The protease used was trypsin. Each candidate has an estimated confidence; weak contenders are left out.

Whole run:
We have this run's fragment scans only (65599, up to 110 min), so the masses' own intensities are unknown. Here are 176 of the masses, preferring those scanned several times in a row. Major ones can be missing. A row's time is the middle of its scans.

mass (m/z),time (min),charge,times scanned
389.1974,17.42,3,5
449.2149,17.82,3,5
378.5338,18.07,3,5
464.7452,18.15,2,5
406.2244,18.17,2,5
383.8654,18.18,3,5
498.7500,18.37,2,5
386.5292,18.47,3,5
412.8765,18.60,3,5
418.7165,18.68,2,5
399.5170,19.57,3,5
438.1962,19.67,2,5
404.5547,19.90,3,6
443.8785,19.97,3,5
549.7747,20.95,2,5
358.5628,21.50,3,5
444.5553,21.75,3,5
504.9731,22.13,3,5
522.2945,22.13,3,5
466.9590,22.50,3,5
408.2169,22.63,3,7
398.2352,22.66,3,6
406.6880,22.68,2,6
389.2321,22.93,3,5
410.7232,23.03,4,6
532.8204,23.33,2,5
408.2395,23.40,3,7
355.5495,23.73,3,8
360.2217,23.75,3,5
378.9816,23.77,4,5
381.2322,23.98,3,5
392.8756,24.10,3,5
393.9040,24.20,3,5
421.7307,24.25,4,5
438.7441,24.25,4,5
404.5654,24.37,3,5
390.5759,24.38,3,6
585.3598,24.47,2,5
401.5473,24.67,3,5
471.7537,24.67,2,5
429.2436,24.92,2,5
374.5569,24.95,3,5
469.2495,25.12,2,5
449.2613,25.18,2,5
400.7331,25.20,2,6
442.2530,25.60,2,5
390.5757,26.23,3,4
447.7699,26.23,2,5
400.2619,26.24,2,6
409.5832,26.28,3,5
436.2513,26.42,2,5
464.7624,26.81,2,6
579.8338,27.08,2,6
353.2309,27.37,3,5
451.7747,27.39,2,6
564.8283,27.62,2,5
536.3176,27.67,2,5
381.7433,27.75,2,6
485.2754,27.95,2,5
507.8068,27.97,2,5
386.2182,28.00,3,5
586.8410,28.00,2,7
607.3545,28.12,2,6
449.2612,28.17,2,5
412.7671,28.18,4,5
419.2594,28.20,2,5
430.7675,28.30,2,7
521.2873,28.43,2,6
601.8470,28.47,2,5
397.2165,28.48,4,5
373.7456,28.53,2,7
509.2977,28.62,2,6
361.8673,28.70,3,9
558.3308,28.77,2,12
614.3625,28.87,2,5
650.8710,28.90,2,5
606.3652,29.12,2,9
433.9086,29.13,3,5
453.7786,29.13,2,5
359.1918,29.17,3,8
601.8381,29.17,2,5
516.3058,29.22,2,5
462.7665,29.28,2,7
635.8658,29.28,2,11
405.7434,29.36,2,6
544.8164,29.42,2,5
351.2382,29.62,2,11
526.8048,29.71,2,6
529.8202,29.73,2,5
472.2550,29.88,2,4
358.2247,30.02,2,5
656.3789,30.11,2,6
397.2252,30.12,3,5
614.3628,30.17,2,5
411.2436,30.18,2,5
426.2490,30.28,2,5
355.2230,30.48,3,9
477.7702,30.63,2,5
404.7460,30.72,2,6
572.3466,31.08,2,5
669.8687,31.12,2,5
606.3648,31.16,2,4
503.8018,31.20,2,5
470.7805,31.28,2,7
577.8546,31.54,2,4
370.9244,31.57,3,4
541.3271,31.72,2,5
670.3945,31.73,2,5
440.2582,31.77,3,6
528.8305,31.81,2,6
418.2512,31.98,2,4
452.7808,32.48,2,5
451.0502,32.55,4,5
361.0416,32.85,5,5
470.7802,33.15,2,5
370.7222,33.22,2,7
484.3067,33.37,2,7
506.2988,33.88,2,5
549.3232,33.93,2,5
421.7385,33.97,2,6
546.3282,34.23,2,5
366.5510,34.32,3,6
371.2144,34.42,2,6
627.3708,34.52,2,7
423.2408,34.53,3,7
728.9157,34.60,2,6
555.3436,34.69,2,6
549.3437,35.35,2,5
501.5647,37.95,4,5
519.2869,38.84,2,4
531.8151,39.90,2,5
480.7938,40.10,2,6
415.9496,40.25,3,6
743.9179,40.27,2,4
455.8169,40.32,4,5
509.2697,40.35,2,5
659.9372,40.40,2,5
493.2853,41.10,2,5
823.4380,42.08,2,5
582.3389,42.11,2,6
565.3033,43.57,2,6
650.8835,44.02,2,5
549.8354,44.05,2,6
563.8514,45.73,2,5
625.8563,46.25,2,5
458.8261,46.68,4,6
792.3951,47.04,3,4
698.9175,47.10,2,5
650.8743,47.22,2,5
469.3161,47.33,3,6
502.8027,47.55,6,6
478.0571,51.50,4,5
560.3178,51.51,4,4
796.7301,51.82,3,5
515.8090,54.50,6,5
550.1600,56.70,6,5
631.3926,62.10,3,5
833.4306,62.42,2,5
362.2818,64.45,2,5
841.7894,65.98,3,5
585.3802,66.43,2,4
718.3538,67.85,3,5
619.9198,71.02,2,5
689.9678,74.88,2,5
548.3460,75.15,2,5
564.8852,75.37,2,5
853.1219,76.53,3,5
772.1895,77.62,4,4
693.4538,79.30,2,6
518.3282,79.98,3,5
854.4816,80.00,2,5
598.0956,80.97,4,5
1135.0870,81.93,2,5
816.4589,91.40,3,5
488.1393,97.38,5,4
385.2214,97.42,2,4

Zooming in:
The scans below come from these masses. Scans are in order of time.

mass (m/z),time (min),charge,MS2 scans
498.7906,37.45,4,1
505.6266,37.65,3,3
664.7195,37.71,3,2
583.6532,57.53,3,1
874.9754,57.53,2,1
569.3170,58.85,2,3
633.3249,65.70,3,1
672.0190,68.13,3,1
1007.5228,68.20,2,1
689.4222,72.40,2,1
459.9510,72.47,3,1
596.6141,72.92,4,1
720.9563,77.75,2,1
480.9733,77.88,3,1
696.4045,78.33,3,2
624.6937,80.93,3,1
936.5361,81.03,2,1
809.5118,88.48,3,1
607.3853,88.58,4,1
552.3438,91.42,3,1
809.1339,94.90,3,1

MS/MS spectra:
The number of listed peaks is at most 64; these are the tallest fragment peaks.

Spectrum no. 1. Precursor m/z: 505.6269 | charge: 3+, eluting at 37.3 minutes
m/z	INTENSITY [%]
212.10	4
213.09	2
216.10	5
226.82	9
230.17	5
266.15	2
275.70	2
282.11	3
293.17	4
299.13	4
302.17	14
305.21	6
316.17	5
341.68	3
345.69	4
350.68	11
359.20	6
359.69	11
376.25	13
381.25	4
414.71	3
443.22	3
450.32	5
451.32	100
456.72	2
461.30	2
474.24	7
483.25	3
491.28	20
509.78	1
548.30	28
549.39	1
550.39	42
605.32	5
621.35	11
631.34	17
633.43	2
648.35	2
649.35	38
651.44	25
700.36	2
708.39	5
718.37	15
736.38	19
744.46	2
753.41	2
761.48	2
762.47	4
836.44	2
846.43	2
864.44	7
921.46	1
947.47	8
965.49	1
Best candidate: [TMTpro]-AN[Deamidated]GTSQTVK[TMTpro], 0.99
Marked peaks:
451.32: y1
550.39: y2
275.70: y2(2+)
651.44: y3
376.25: b1
491.28: b2
548.30: b3
649.35: b4
736.38: b5
864.44: b6
965.49: b7
633.43: y3-18
761.48: y4-18
762.47: y4-17
381.25: y4-18(2+)
631.34: b4-18
718.37: b5-18
846.43: b6-18
947.47: b7-18
621.35: a4
708.39: a5
836.44: a6
216.10: int(SQ)
305.21: whole tag

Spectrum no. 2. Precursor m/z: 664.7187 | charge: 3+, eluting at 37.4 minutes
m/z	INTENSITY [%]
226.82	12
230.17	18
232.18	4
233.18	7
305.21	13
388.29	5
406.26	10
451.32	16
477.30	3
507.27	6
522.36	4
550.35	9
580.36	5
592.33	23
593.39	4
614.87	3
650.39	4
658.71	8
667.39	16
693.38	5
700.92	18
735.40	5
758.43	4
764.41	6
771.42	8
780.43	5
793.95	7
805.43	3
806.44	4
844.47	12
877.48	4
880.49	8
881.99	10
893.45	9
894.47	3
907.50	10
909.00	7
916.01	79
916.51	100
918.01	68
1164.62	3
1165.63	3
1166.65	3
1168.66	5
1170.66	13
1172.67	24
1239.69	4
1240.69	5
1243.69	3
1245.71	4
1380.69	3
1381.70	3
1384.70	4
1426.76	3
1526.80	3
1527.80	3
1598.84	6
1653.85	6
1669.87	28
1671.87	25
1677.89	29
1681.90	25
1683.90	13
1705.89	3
Best candidate: [TMTpro]-TADTAEK[TMTpro]SEK[TMTpro], 0.99
Marked peaks:
451.32: y1
580.36: y2
667.39: y3
550.35: y4(2+)
614.87: y5(2+)
650.39: y6(2+)
700.92: y7(2+)
758.43: y8(2+)
793.95: y9(2+)
406.26: b1
477.30: b2
592.33: b3
693.38: b4
764.41: b5
893.45: b6
771.42: b9(2+)
658.71: precursor-18(3+)
305.21: whole tag

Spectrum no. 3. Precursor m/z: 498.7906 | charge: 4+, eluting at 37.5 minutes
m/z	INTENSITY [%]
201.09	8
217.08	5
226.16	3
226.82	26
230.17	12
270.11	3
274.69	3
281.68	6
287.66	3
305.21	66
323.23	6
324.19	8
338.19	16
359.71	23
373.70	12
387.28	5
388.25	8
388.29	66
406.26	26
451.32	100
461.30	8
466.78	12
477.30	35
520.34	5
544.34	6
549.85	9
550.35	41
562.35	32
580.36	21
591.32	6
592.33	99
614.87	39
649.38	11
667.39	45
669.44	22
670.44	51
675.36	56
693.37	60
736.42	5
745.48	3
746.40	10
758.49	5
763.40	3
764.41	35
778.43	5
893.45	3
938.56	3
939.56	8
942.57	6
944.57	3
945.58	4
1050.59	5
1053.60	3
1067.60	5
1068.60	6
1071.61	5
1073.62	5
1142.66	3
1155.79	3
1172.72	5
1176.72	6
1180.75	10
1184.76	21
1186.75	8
The same neutral mass as scan 2, at another charge and at about the same time. The peaks in common include that scan's b4, b5, b6, y1, y2, y3, y4(2+) and y5(2+).
Best candidate: [TMTpro]-TADTAEK[TMTpro]SEK[TMTpro], 0.99
Marked peaks:
451.32: y1
226.16: y1(2+)
580.36: y2
667.39: y3
550.35: y4(2+)
614.87: y5(2+)
406.26: b1
477.30: b2
592.33: b3
693.37: b4
764.41: b5
893.45: b6
562.35: y2-18
281.68: y2-18(2+)
649.38: y3-18
675.36: b4-18
746.40: b5-18
736.42: a5
201.09: int(AE)
217.08: int(DT)
520.34: int(K[TMTpro]S)
778.43: int(EK[TMTpro]SE)
305.21: whole tag

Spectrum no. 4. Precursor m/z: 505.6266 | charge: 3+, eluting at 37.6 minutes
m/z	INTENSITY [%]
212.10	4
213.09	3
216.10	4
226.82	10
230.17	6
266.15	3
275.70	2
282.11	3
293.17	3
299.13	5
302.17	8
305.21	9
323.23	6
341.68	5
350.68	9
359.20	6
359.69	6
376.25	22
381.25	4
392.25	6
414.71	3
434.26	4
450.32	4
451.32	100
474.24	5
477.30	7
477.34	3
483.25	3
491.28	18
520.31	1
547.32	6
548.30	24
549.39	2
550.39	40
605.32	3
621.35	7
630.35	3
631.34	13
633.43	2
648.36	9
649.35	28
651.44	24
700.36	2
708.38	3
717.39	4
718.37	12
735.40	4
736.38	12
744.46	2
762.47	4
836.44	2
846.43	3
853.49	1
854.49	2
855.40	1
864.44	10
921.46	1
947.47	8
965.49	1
The same precursor as scan 1 and at about the same time. The peaks in common include that scan's b4, b5, b6, b7, y1, y2, y2(2+) and y3.
Best candidate: [TMTpro]-AN[Deamidated]GTSQTVK[TMTpro], 0.99
Marked peaks:
451.32: y1
550.39: y2
275.70: y2(2+)
651.44: y3
376.25: b1
491.28: b2
548.30: b3
649.35: b4
736.38: b5
864.44: b6
965.49: b7
633.43: y3-18
762.47: y4-17
381.25: y4-18(2+)
631.34: b4-18
718.37: b5-18
846.43: b6-18
947.47: b7-18
520.31: a3
621.35: a4
708.38: a5
836.44: a6
216.10: int(SQ)
305.21: whole tag

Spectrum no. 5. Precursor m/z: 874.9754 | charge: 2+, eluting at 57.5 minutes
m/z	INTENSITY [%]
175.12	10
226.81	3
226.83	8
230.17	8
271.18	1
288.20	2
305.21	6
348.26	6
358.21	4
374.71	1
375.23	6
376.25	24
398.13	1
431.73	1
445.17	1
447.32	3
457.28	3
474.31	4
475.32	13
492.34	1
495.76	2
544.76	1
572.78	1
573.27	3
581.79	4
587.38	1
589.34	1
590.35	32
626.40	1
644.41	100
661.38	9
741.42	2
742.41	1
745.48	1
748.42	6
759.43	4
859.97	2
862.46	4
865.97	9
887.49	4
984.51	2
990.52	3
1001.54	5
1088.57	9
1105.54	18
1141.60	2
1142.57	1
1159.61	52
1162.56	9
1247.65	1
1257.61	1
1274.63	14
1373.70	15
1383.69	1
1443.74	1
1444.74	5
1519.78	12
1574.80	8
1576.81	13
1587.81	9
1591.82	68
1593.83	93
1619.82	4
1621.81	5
Best candidate: [TMTpro]-AVDASNQDGIVSLR, 0.99
Marked peaks:
175.12: y1
288.20: y2
375.23: y3
474.31: y4
587.38: y5
644.41: y6
759.43: y7
887.49: y8
1001.54: y9
1088.57: y10
1159.61: y11
1274.63: y12
1373.70: y13
376.25: b1
475.32: b2
590.35: b3
661.38: b4
748.42: b5
862.46: b6
990.52: b7
1105.54: b8
1162.56: b9
271.18: y2-17
358.21: y3-17
457.28: y4-17
626.40: y6-18
741.42: y7-18
742.41: y7-17
984.51: y9-17
1141.60: y11-18
1142.57: y11-17
1257.61: y12-17
1443.74: b12-18
348.26: a1
447.32: a2
865.97: precursor-18(2+)
445.17: int(SNQD)
305.21: whole tag

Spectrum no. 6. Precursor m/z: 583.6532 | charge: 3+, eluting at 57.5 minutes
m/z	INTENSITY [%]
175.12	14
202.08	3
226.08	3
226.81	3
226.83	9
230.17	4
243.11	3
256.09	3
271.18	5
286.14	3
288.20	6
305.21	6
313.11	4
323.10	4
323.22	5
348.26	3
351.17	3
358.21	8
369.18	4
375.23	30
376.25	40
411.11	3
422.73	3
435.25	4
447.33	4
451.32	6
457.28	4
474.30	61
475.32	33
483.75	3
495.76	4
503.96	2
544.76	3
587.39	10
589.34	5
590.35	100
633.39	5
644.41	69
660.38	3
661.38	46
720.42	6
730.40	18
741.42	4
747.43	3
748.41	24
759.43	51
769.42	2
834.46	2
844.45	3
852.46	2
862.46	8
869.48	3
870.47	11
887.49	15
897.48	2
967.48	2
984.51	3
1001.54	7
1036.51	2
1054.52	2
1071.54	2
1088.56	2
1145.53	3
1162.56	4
Same neutral mass as scan 5, at another charge and at about the same time. Shared peaks include that scan's y3, y4, y5, y6, y7, y8, y9 and y10.
Best candidate: [TMTpro]-AVDASNQDGIVSLR, 0.99
Marked peaks:
175.12: y1
288.20: y2
375.23: y3
474.30: y4
587.39: y5
644.41: y6
759.43: y7
887.49: y8
1001.54: y9
1088.56: y10
376.25: b1
475.32: b2
590.35: b3
661.38: b4
748.41: b5
862.46: b6
1162.56: b9
271.18: y2-17
358.21: y3-17
457.28: y4-17
741.42: y7-18
869.48: y8-18
870.47: y8-17
435.25: y8-18(2+)
984.51: y9-17
1071.54: y10-17
730.40: b5-18
844.45: b6-18
1145.53: b9-17
348.26: a1
447.33: a2
633.39: a4
720.42: a5
834.46: a6
202.08: int(SN)
243.11: int(NQ)
286.14: int(VDA)
305.21: whole tag

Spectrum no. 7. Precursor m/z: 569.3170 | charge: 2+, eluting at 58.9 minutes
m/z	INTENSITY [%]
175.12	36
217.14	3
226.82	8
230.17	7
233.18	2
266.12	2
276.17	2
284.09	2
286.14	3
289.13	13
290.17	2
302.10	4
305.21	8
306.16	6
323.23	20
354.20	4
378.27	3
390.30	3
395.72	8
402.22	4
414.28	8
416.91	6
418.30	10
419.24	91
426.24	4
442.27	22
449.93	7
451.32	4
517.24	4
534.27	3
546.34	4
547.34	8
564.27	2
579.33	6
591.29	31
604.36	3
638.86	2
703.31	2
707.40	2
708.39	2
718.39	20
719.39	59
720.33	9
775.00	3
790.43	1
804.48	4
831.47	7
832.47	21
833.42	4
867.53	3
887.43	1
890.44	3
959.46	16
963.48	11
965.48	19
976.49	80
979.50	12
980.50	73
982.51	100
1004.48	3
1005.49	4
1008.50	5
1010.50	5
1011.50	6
Best candidate: [TMTpro]-LEGDLMR, 0.99
Marked peaks:
175.12: y1
306.16: y2
419.24: y3
534.27: y4
591.29: y5
720.33: y6
418.30: b1
547.34: b2
604.36: b3
719.39: b4
832.47: b5
289.13: y2-17
402.22: y3-17
517.24: y4-17
703.31: y6-17
390.30: a1
804.48: a5
284.09: int(EGD-18)
286.14: int(GDL)
302.10: int(EGD)
305.21: whole tag

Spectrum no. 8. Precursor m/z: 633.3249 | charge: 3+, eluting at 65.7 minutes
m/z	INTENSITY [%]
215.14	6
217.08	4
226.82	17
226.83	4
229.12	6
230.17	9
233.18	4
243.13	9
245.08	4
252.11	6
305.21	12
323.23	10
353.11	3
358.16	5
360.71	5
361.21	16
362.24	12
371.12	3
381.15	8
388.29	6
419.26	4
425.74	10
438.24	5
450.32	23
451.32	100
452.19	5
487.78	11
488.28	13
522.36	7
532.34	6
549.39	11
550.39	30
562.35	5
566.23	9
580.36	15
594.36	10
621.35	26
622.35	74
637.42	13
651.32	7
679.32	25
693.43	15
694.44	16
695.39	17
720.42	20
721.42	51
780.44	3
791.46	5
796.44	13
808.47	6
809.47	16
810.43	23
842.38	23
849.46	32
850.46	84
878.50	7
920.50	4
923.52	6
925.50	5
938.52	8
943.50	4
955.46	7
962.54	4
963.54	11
Best candidate: NHEAGGIYLFTDEK[TMTpro], 0.99
Marked peaks:
451.32: y1
580.36: y2
695.39: y3
796.44: y4
943.50: y5
252.11: b2
381.15: b3
452.19: b4
566.23: b6
679.32: b7
842.38: b8
955.46: b9
562.35: y2-18
651.32: a7
305.21: whole tag

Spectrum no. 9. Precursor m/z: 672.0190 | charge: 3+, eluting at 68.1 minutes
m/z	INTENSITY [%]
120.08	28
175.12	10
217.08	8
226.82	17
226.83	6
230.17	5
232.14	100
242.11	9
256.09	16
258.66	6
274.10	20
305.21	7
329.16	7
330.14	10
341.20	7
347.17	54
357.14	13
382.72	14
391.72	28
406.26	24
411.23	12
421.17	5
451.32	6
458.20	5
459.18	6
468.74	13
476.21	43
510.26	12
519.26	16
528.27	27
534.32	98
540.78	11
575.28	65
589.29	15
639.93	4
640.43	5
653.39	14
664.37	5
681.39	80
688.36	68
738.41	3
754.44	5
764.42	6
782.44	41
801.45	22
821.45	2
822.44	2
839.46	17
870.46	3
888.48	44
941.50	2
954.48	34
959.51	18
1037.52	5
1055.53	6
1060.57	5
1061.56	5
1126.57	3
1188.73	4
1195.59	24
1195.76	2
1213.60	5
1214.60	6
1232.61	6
Best candidate: [TMTpro]-TQFTGDTASLLVEN[Deamidated]GR, 0.99
Marked peaks:
175.12: y1
232.14: y2
347.17: y3
476.21: y4
575.28: y5
688.36: y6
801.45: y7
888.48: y8
959.51: y9
1060.57: y10
1232.61: y12
406.26: b1
534.32: b2
681.39: b3
782.44: b4
839.46: b5
954.48: b6
1055.53: b7
1126.57: b8
1213.60: b9
329.16: y3-18
330.14: y3-17
458.20: y4-18
459.18: y4-17
870.46: y8-18
941.50: y9-18
1214.60: y12-18
664.37: b3-17
764.42: b4-18
821.45: b5-18
1037.52: b7-18
1195.59: b9-18
653.39: a3
754.44: a4
217.08: int(DT)
256.09: int(TGD-18)
274.10: int(TGD)
421.17: int(FTGD)
120.08: imm. F
305.21: whole tag

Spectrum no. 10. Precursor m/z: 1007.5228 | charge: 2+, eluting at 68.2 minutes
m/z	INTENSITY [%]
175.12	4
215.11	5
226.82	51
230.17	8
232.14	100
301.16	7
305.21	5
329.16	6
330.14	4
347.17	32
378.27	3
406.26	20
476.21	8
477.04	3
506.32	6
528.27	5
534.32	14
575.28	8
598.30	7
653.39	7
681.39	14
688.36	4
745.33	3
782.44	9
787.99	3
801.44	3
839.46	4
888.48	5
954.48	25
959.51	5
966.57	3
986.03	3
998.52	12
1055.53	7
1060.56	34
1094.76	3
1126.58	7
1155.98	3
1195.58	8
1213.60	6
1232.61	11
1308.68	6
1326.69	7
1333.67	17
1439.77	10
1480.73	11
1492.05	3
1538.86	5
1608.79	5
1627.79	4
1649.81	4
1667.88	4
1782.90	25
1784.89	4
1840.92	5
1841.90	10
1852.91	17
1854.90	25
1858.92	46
The same neutral mass as scan 9, at another charge and at about the same time. Shared peaks include that scan's y4, y5, y6, y7, y8, y9, y10 and y12.
Best candidate: [TMTpro]-TQFTGDTASLLVEN[Deamidated]GR, 0.99
Marked peaks:
175.12: y1
232.14: y2
347.17: y3
476.21: y4
575.28: y5
688.36: y6
801.44: y7
888.48: y8
959.51: y9
1060.56: y10
1232.61: y12
1333.67: y13
1480.73: y14
1608.79: y15
406.26: b1
534.32: b2
681.39: b3
782.44: b4
839.46: b5
954.48: b6
1055.53: b7
1126.58: b8
1213.60: b9
1326.69: b10
1439.77: b11
1667.88: b13
1782.90: b14
215.11: y2-17
329.16: y3-18
330.14: y3-17
1195.58: b9-18
1308.68: b10-18
378.27: a1
506.32: a2
653.39: a3
998.52: precursor-18(2+)
305.21: whole tag

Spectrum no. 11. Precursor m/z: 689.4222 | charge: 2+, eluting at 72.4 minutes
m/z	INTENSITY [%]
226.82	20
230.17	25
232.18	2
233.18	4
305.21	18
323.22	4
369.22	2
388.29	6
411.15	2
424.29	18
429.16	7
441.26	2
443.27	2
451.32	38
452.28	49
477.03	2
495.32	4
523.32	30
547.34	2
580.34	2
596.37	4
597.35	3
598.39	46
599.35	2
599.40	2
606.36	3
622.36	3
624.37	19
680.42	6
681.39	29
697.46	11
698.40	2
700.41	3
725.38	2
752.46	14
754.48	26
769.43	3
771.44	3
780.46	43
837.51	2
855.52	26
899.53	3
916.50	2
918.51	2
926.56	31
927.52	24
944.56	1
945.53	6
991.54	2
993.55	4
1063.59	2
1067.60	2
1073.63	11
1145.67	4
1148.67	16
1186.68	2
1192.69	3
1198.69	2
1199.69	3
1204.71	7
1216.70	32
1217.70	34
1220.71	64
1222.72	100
Best candidate: [TMTpro]-FATGVFK[TMTpro], 0.99
Marked peaks:
451.32: y1
598.39: y2
697.46: y3
754.48: y4
855.52: y5
926.56: y6
452.28: b1
523.32: b2
624.37: b3
681.39: b4
780.46: b5
927.52: b6
837.51: y5-18
606.36: b3-18
424.29: a1
495.32: a2
596.37: a3
752.46: a5
899.53: a6
680.42: precursor-18(2+)
305.21: whole tag

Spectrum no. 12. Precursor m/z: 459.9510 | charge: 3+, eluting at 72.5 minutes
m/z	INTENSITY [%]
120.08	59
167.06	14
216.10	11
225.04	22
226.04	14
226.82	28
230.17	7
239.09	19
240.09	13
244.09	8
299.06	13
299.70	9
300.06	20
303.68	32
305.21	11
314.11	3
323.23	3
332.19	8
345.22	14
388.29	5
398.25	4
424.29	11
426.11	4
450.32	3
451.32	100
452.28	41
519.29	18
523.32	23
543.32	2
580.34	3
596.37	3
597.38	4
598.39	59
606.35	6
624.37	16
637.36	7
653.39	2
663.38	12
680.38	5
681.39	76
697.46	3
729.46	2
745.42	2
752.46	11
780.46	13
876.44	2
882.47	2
The same neutral mass as scan 11, at another charge and at about the same time. The peaks in common include scan 11's b1, b2, b3, b4, b5, y1, y2 and y3.
Best candidate: [TMTpro]-FATGVFK[TMTpro], 0.99
Marked peaks:
451.32: y1
598.39: y2
299.70: y2(2+)
697.46: y3
452.28: b1
523.32: b2
624.37: b3
681.39: b4
780.46: b5
606.35: b3-18
663.38: b4-18
424.29: a1
596.37: a3
653.39: a4
752.46: a5
120.08: imm. F
305.21: whole tag

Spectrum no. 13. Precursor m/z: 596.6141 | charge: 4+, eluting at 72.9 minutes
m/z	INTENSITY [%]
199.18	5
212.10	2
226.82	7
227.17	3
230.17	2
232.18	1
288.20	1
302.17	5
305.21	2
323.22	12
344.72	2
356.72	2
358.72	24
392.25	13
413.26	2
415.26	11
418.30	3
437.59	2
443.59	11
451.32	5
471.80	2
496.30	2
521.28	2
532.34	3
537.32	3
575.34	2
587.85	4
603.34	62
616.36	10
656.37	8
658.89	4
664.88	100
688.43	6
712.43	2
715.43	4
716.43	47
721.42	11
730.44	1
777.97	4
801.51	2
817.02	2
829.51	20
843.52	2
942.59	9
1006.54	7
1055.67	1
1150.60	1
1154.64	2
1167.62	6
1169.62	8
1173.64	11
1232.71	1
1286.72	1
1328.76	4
Best candidate: [TMTpro]-SAPLRIIGTFIVGRM[Oxidation]K[TMTpro], 0.25
Marked peaks:
451.32: y1
1328.76: y9
664.88: y9(2+)
443.59: y9(3+)
721.42: y10(2+)
777.97: y11(2+)
392.25: b1
829.51: b5
415.26: b5(2+)
942.59: b6
471.80: b6(2+)
1055.67: b7
656.37: y9-17(2+)
712.43: y10-18(2+)
532.34: a3
199.18: int(II-28)
227.17: int(II)
305.21: whole tag

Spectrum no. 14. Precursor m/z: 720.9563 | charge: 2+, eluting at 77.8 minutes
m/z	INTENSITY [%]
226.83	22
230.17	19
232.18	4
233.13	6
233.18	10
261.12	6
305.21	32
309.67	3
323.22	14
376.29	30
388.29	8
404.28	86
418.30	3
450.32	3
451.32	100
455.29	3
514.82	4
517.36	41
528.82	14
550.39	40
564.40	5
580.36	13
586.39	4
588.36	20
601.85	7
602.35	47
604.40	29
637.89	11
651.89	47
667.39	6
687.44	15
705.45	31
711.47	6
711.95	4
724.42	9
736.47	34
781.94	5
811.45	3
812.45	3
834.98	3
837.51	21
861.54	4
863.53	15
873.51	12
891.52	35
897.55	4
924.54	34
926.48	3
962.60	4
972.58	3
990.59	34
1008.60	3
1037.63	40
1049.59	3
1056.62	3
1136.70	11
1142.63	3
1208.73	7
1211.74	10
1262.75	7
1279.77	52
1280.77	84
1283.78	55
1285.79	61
Best candidate: [TMTpro]-VLSTWVK[TMTpro], 0.99
Marked peaks:
451.32: y1
550.39: y2
736.47: y3
837.51: y4
924.54: y5
1037.63: y6
404.28: b1
517.36: b2
604.40: b3
705.45: b4
891.52: b5
990.59: b6
586.39: b3-18
687.44: b4-18
873.51: b5-18
972.58: b6-18
376.29: a1
863.53: a5
962.60: a6
711.95: precursor-18(2+)
305.21: whole tag

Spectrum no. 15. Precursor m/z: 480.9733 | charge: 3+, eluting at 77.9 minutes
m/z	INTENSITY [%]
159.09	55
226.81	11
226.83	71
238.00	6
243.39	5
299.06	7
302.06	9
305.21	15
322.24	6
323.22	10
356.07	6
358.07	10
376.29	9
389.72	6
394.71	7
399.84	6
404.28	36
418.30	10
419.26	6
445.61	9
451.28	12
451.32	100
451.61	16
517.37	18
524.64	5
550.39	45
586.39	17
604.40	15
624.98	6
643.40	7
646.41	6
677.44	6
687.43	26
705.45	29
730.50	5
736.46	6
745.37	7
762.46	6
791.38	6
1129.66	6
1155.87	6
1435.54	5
The same neutral mass as scan 14, at another charge and at about the same time. Shared peaks include scan 14's b1, b2, b3, b4, y1, y2 and y3.
Best candidate: [TMTpro]-VLSTWVK[TMTpro], 0.99
Marked peaks:
451.32: y1
550.39: y2
736.46: y3
419.26: y4(2+)
404.28: b1
517.37: b2
604.40: b3
705.45: b4
586.39: b3-18
687.43: b4-18
376.29: a1
159.09: imm. W
305.21: whole tag

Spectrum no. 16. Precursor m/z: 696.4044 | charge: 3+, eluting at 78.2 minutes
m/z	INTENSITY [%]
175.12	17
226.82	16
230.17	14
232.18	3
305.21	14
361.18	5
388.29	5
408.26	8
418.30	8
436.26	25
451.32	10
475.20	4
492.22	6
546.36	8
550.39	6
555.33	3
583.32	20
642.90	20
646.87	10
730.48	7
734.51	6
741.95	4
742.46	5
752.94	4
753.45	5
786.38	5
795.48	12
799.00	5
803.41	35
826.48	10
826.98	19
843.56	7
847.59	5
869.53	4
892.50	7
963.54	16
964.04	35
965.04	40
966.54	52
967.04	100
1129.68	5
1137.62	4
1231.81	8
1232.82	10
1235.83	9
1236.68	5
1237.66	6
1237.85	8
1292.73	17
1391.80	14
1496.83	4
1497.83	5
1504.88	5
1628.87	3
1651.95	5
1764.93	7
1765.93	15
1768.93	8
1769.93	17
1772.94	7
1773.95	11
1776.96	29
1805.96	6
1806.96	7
Best candidate: [TMTpro]-MFIVGK[TMTpro]PTIMGER, 0.99
Marked peaks:
175.12: y1
361.18: y3
492.22: y4
803.41: y7
1292.73: y9
646.87: y9(2+)
1391.80: y10
1504.88: y11
752.94: y11(2+)
1651.95: y12
826.48: y12(2+)
436.26: b1
583.32: b2
795.48: b4
642.90: b6(2+)
741.95: b8(2+)
475.20: y4-17
786.38: y7-17
408.26: a1
555.33: a2
305.21: whole tag
742.46: b8(2+) 13C
753.45: y11(2+) 13C
826.98: y12(2+) 13C

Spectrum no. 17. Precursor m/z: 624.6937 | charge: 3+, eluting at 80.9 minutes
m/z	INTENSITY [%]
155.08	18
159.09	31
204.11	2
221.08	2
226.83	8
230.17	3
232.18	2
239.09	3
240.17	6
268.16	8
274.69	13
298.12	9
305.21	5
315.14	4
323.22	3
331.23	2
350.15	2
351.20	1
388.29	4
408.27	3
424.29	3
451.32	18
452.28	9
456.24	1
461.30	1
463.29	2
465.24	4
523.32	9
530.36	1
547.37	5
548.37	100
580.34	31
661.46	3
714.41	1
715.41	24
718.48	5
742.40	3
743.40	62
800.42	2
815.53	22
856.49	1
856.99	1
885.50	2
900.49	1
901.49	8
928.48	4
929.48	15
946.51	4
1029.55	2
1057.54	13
Best candidate: [TMTpro]-FAGYWQPGLPK[TMTpro], 0.99
Marked peaks:
451.32: y1
548.37: y2
274.69: y2(2+)
661.46: y3
331.23: y3(2+)
718.48: y4
815.53: y5
408.27: y5(2+)
452.28: b1
523.32: b2
580.34: b3
743.40: b4
929.48: b5
1057.54: b6
530.36: y2-18
424.29: a1
715.41: a4
901.49: a5
1029.55: a6
155.08: int(PG)
268.16: int(PGL)
315.14: int(WQ)
350.15: int(YW)
159.09: imm. W
305.21: whole tag

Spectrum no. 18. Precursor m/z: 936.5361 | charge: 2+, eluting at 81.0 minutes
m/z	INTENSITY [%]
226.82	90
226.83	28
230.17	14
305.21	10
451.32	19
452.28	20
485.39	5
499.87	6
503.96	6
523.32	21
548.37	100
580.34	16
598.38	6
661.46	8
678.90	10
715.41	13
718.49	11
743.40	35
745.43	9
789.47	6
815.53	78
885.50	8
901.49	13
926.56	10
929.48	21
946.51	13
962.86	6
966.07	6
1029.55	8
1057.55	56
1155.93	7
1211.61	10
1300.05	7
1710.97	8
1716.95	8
Same neutral mass as scan 17, at another charge and at about the same time. Recurring here: that scan's b4, b5, b6, y1, y2, y3, y4 and y5.
Best candidate: [TMTpro]-FAGYWQPGLPK[TMTpro], 0.99
Marked peaks:
451.32: y1
548.37: y2
661.46: y3
718.49: y4
815.53: y5
452.28: b1
523.32: b2
580.34: b3
743.40: b4
929.48: b5
1057.55: b6
1211.61: b8
926.56: y6-17
715.41: a4
901.49: a5
1029.55: a6
305.21: whole tag

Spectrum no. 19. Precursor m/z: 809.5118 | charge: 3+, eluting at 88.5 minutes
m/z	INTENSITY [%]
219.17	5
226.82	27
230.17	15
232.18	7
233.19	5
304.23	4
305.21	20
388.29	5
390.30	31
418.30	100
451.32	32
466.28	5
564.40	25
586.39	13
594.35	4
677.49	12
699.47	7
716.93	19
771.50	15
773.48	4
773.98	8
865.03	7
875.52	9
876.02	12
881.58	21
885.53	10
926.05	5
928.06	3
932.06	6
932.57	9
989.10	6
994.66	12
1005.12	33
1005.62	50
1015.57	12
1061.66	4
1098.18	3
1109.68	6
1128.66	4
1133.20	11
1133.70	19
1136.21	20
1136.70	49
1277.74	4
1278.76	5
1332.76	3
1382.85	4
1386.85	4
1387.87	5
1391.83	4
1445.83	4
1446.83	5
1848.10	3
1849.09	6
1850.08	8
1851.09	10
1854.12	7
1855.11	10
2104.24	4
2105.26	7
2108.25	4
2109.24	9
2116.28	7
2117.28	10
Best candidate: [TMTpro]-LPAIADK[TMTpro]DIGFILK[TMTpro], 0.99
Marked peaks:
451.32: y1
564.40: y2
677.49: y3
881.58: y5
994.66: y6
1109.68: y7
771.50: y8(2+)
1005.12: y13(2+)
418.30: b1
586.39: b3
699.47: b4
885.53: b6
716.93: b8(2+)
773.48: b9(2+)
875.52: b11(2+)
932.06: b12(2+)
390.30: a1
305.21: whole tag
876.02: b11(2+) 13C
932.57: b12(2+) 13C
1005.62: y13(2+) 13C

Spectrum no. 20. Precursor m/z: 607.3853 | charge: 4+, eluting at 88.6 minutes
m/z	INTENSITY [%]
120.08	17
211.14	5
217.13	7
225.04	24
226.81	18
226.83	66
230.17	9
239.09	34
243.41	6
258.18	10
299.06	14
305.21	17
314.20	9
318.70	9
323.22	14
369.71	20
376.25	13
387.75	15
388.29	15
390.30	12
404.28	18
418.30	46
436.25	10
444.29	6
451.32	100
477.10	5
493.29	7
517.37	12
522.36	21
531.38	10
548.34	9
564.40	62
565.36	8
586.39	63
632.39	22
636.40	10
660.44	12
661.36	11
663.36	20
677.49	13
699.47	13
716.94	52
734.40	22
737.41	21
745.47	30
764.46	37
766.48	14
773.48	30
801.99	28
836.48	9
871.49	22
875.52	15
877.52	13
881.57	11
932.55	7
The same neutral mass as scan 19, at another charge and at about the same time. Shared peaks include that scan's b4, b8(2+), b9(2+), b11(2+), y1, y2, y3 and y5.
Best candidate: [TMTpro]-LPAIADK[TMTpro]DIGFILK[TMTpro], 0.99
Marked peaks:
451.32: y1
564.40: y2
677.49: y3
881.57: y5
418.30: b1
586.39: b3
699.47: b4
716.94: b8(2+)
773.48: b9(2+)
801.99: b10(2+)
875.52: b11(2+)
390.30: a1
548.34: int(DK[TMTpro])
663.36: int(DK[TMTpro]D)
734.40: int(ADK[TMTpro]D)
120.08: imm. F
305.21: whole tag

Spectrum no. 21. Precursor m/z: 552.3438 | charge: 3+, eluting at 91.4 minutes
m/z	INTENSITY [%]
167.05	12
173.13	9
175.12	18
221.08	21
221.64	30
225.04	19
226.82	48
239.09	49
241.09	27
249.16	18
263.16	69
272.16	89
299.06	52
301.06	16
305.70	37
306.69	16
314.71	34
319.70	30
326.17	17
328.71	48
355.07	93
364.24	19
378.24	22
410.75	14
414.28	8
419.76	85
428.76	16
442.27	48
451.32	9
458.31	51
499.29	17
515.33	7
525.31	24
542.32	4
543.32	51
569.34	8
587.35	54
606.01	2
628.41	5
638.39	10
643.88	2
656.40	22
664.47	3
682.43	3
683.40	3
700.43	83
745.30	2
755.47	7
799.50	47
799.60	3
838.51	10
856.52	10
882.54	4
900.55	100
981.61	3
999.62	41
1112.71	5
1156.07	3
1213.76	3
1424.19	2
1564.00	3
Best candidate: [TMTpro]-HTLVTVLEGLLR, 0.99
Marked peaks:
175.12: y1
458.31: y4
587.35: y5
700.43: y6
799.50: y7
900.55: y8
999.62: y9
1112.71: y10
1213.76: y11
442.27: b1
221.64: b1(2+)
543.32: b2
272.16: b2(2+)
656.40: b3
328.71: b3(2+)
755.47: b4
378.24: b4(2+)
856.52: b5
428.76: b5(2+)
569.34: y5-18
682.43: y6-18
683.40: y6-17
882.54: y8-18
981.61: y9-18
525.31: b2-18
263.16: b2-18(2+)
638.39: b3-18
319.70: b3-18(2+)
838.51: b5-18
419.76: b5-18(2+)
414.28: a1
515.33: a2
628.41: a3

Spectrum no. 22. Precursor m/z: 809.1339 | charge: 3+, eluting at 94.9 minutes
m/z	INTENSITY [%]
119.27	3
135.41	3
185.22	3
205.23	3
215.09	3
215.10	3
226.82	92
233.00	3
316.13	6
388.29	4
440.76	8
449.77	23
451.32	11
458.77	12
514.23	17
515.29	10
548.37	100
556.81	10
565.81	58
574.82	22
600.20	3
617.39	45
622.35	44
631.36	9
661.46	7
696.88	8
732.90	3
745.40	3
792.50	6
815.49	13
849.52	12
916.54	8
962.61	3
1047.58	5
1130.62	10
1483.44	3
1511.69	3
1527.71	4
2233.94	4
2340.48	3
Best candidate: [TMTpro]-AQLPTTMTLMALGMLPK[TMTpro], 0.99
Marked peaks:
451.32: y1
548.37: y2
661.46: y3
792.50: y4
849.52: y5
962.61: y6
617.39: b3
815.49: b5
916.54: b6
1047.58: b7
1130.62: b8-18

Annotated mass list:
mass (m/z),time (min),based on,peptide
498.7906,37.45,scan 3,[TMTpro]-TADTAEK[TMTpro]SEK[TMTpro]
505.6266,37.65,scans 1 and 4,[TMTpro]-AN[Deamidated]GTSQTVK[TMTpro]
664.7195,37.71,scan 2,[TMTpro]-TADTAEK[TMTpro]SEK[TMTpro]
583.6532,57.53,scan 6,[TMTpro]-AVDASNQDGIVSLR
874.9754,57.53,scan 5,[TMTpro]-AVDASNQDGIVSLR
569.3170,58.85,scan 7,[TMTpro]-LEGDLMR
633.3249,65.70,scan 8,NHEAGGIYLFTDEK[TMTpro]
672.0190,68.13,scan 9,[TMTpro]-TQFTGDTASLLVEN[Deamidated]GR
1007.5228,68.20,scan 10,[TMTpro]-TQFTGDTASLLVEN[Deamidated]GR
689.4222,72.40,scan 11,[TMTpro]-FATGVFK[TMTpro]
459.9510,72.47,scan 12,[TMTpro]-FATGVFK[TMTpro]
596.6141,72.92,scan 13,[TMTpro]-SAPLRIIGTFIVGRM[Oxidation]K[TMTpro] (only a guess)
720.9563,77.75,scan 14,[TMTpro]-VLSTWVK[TMTpro]
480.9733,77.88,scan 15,[TMTpro]-VLSTWVK[TMTpro]
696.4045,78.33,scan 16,[TMTpro]-MFIVGK[TMTpro]PTIMGER
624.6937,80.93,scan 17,[TMTpro]-FAGYWQPGLPK[TMTpro]
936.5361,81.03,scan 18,[TMTpro]-FAGYWQPGLPK[TMTpro]
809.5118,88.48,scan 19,[TMTpro]-LPAIADK[TMTpro]DIGFILK[TMTpro]
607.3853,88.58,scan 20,[TMTpro]-LPAIADK[TMTpro]DIGFILK[TMTpro]
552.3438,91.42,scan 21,[TMTpro]-HTLVTVLEGLLR
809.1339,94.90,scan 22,[TMTpro]-AQLPTTMTLMALGMLPK[TMTpro]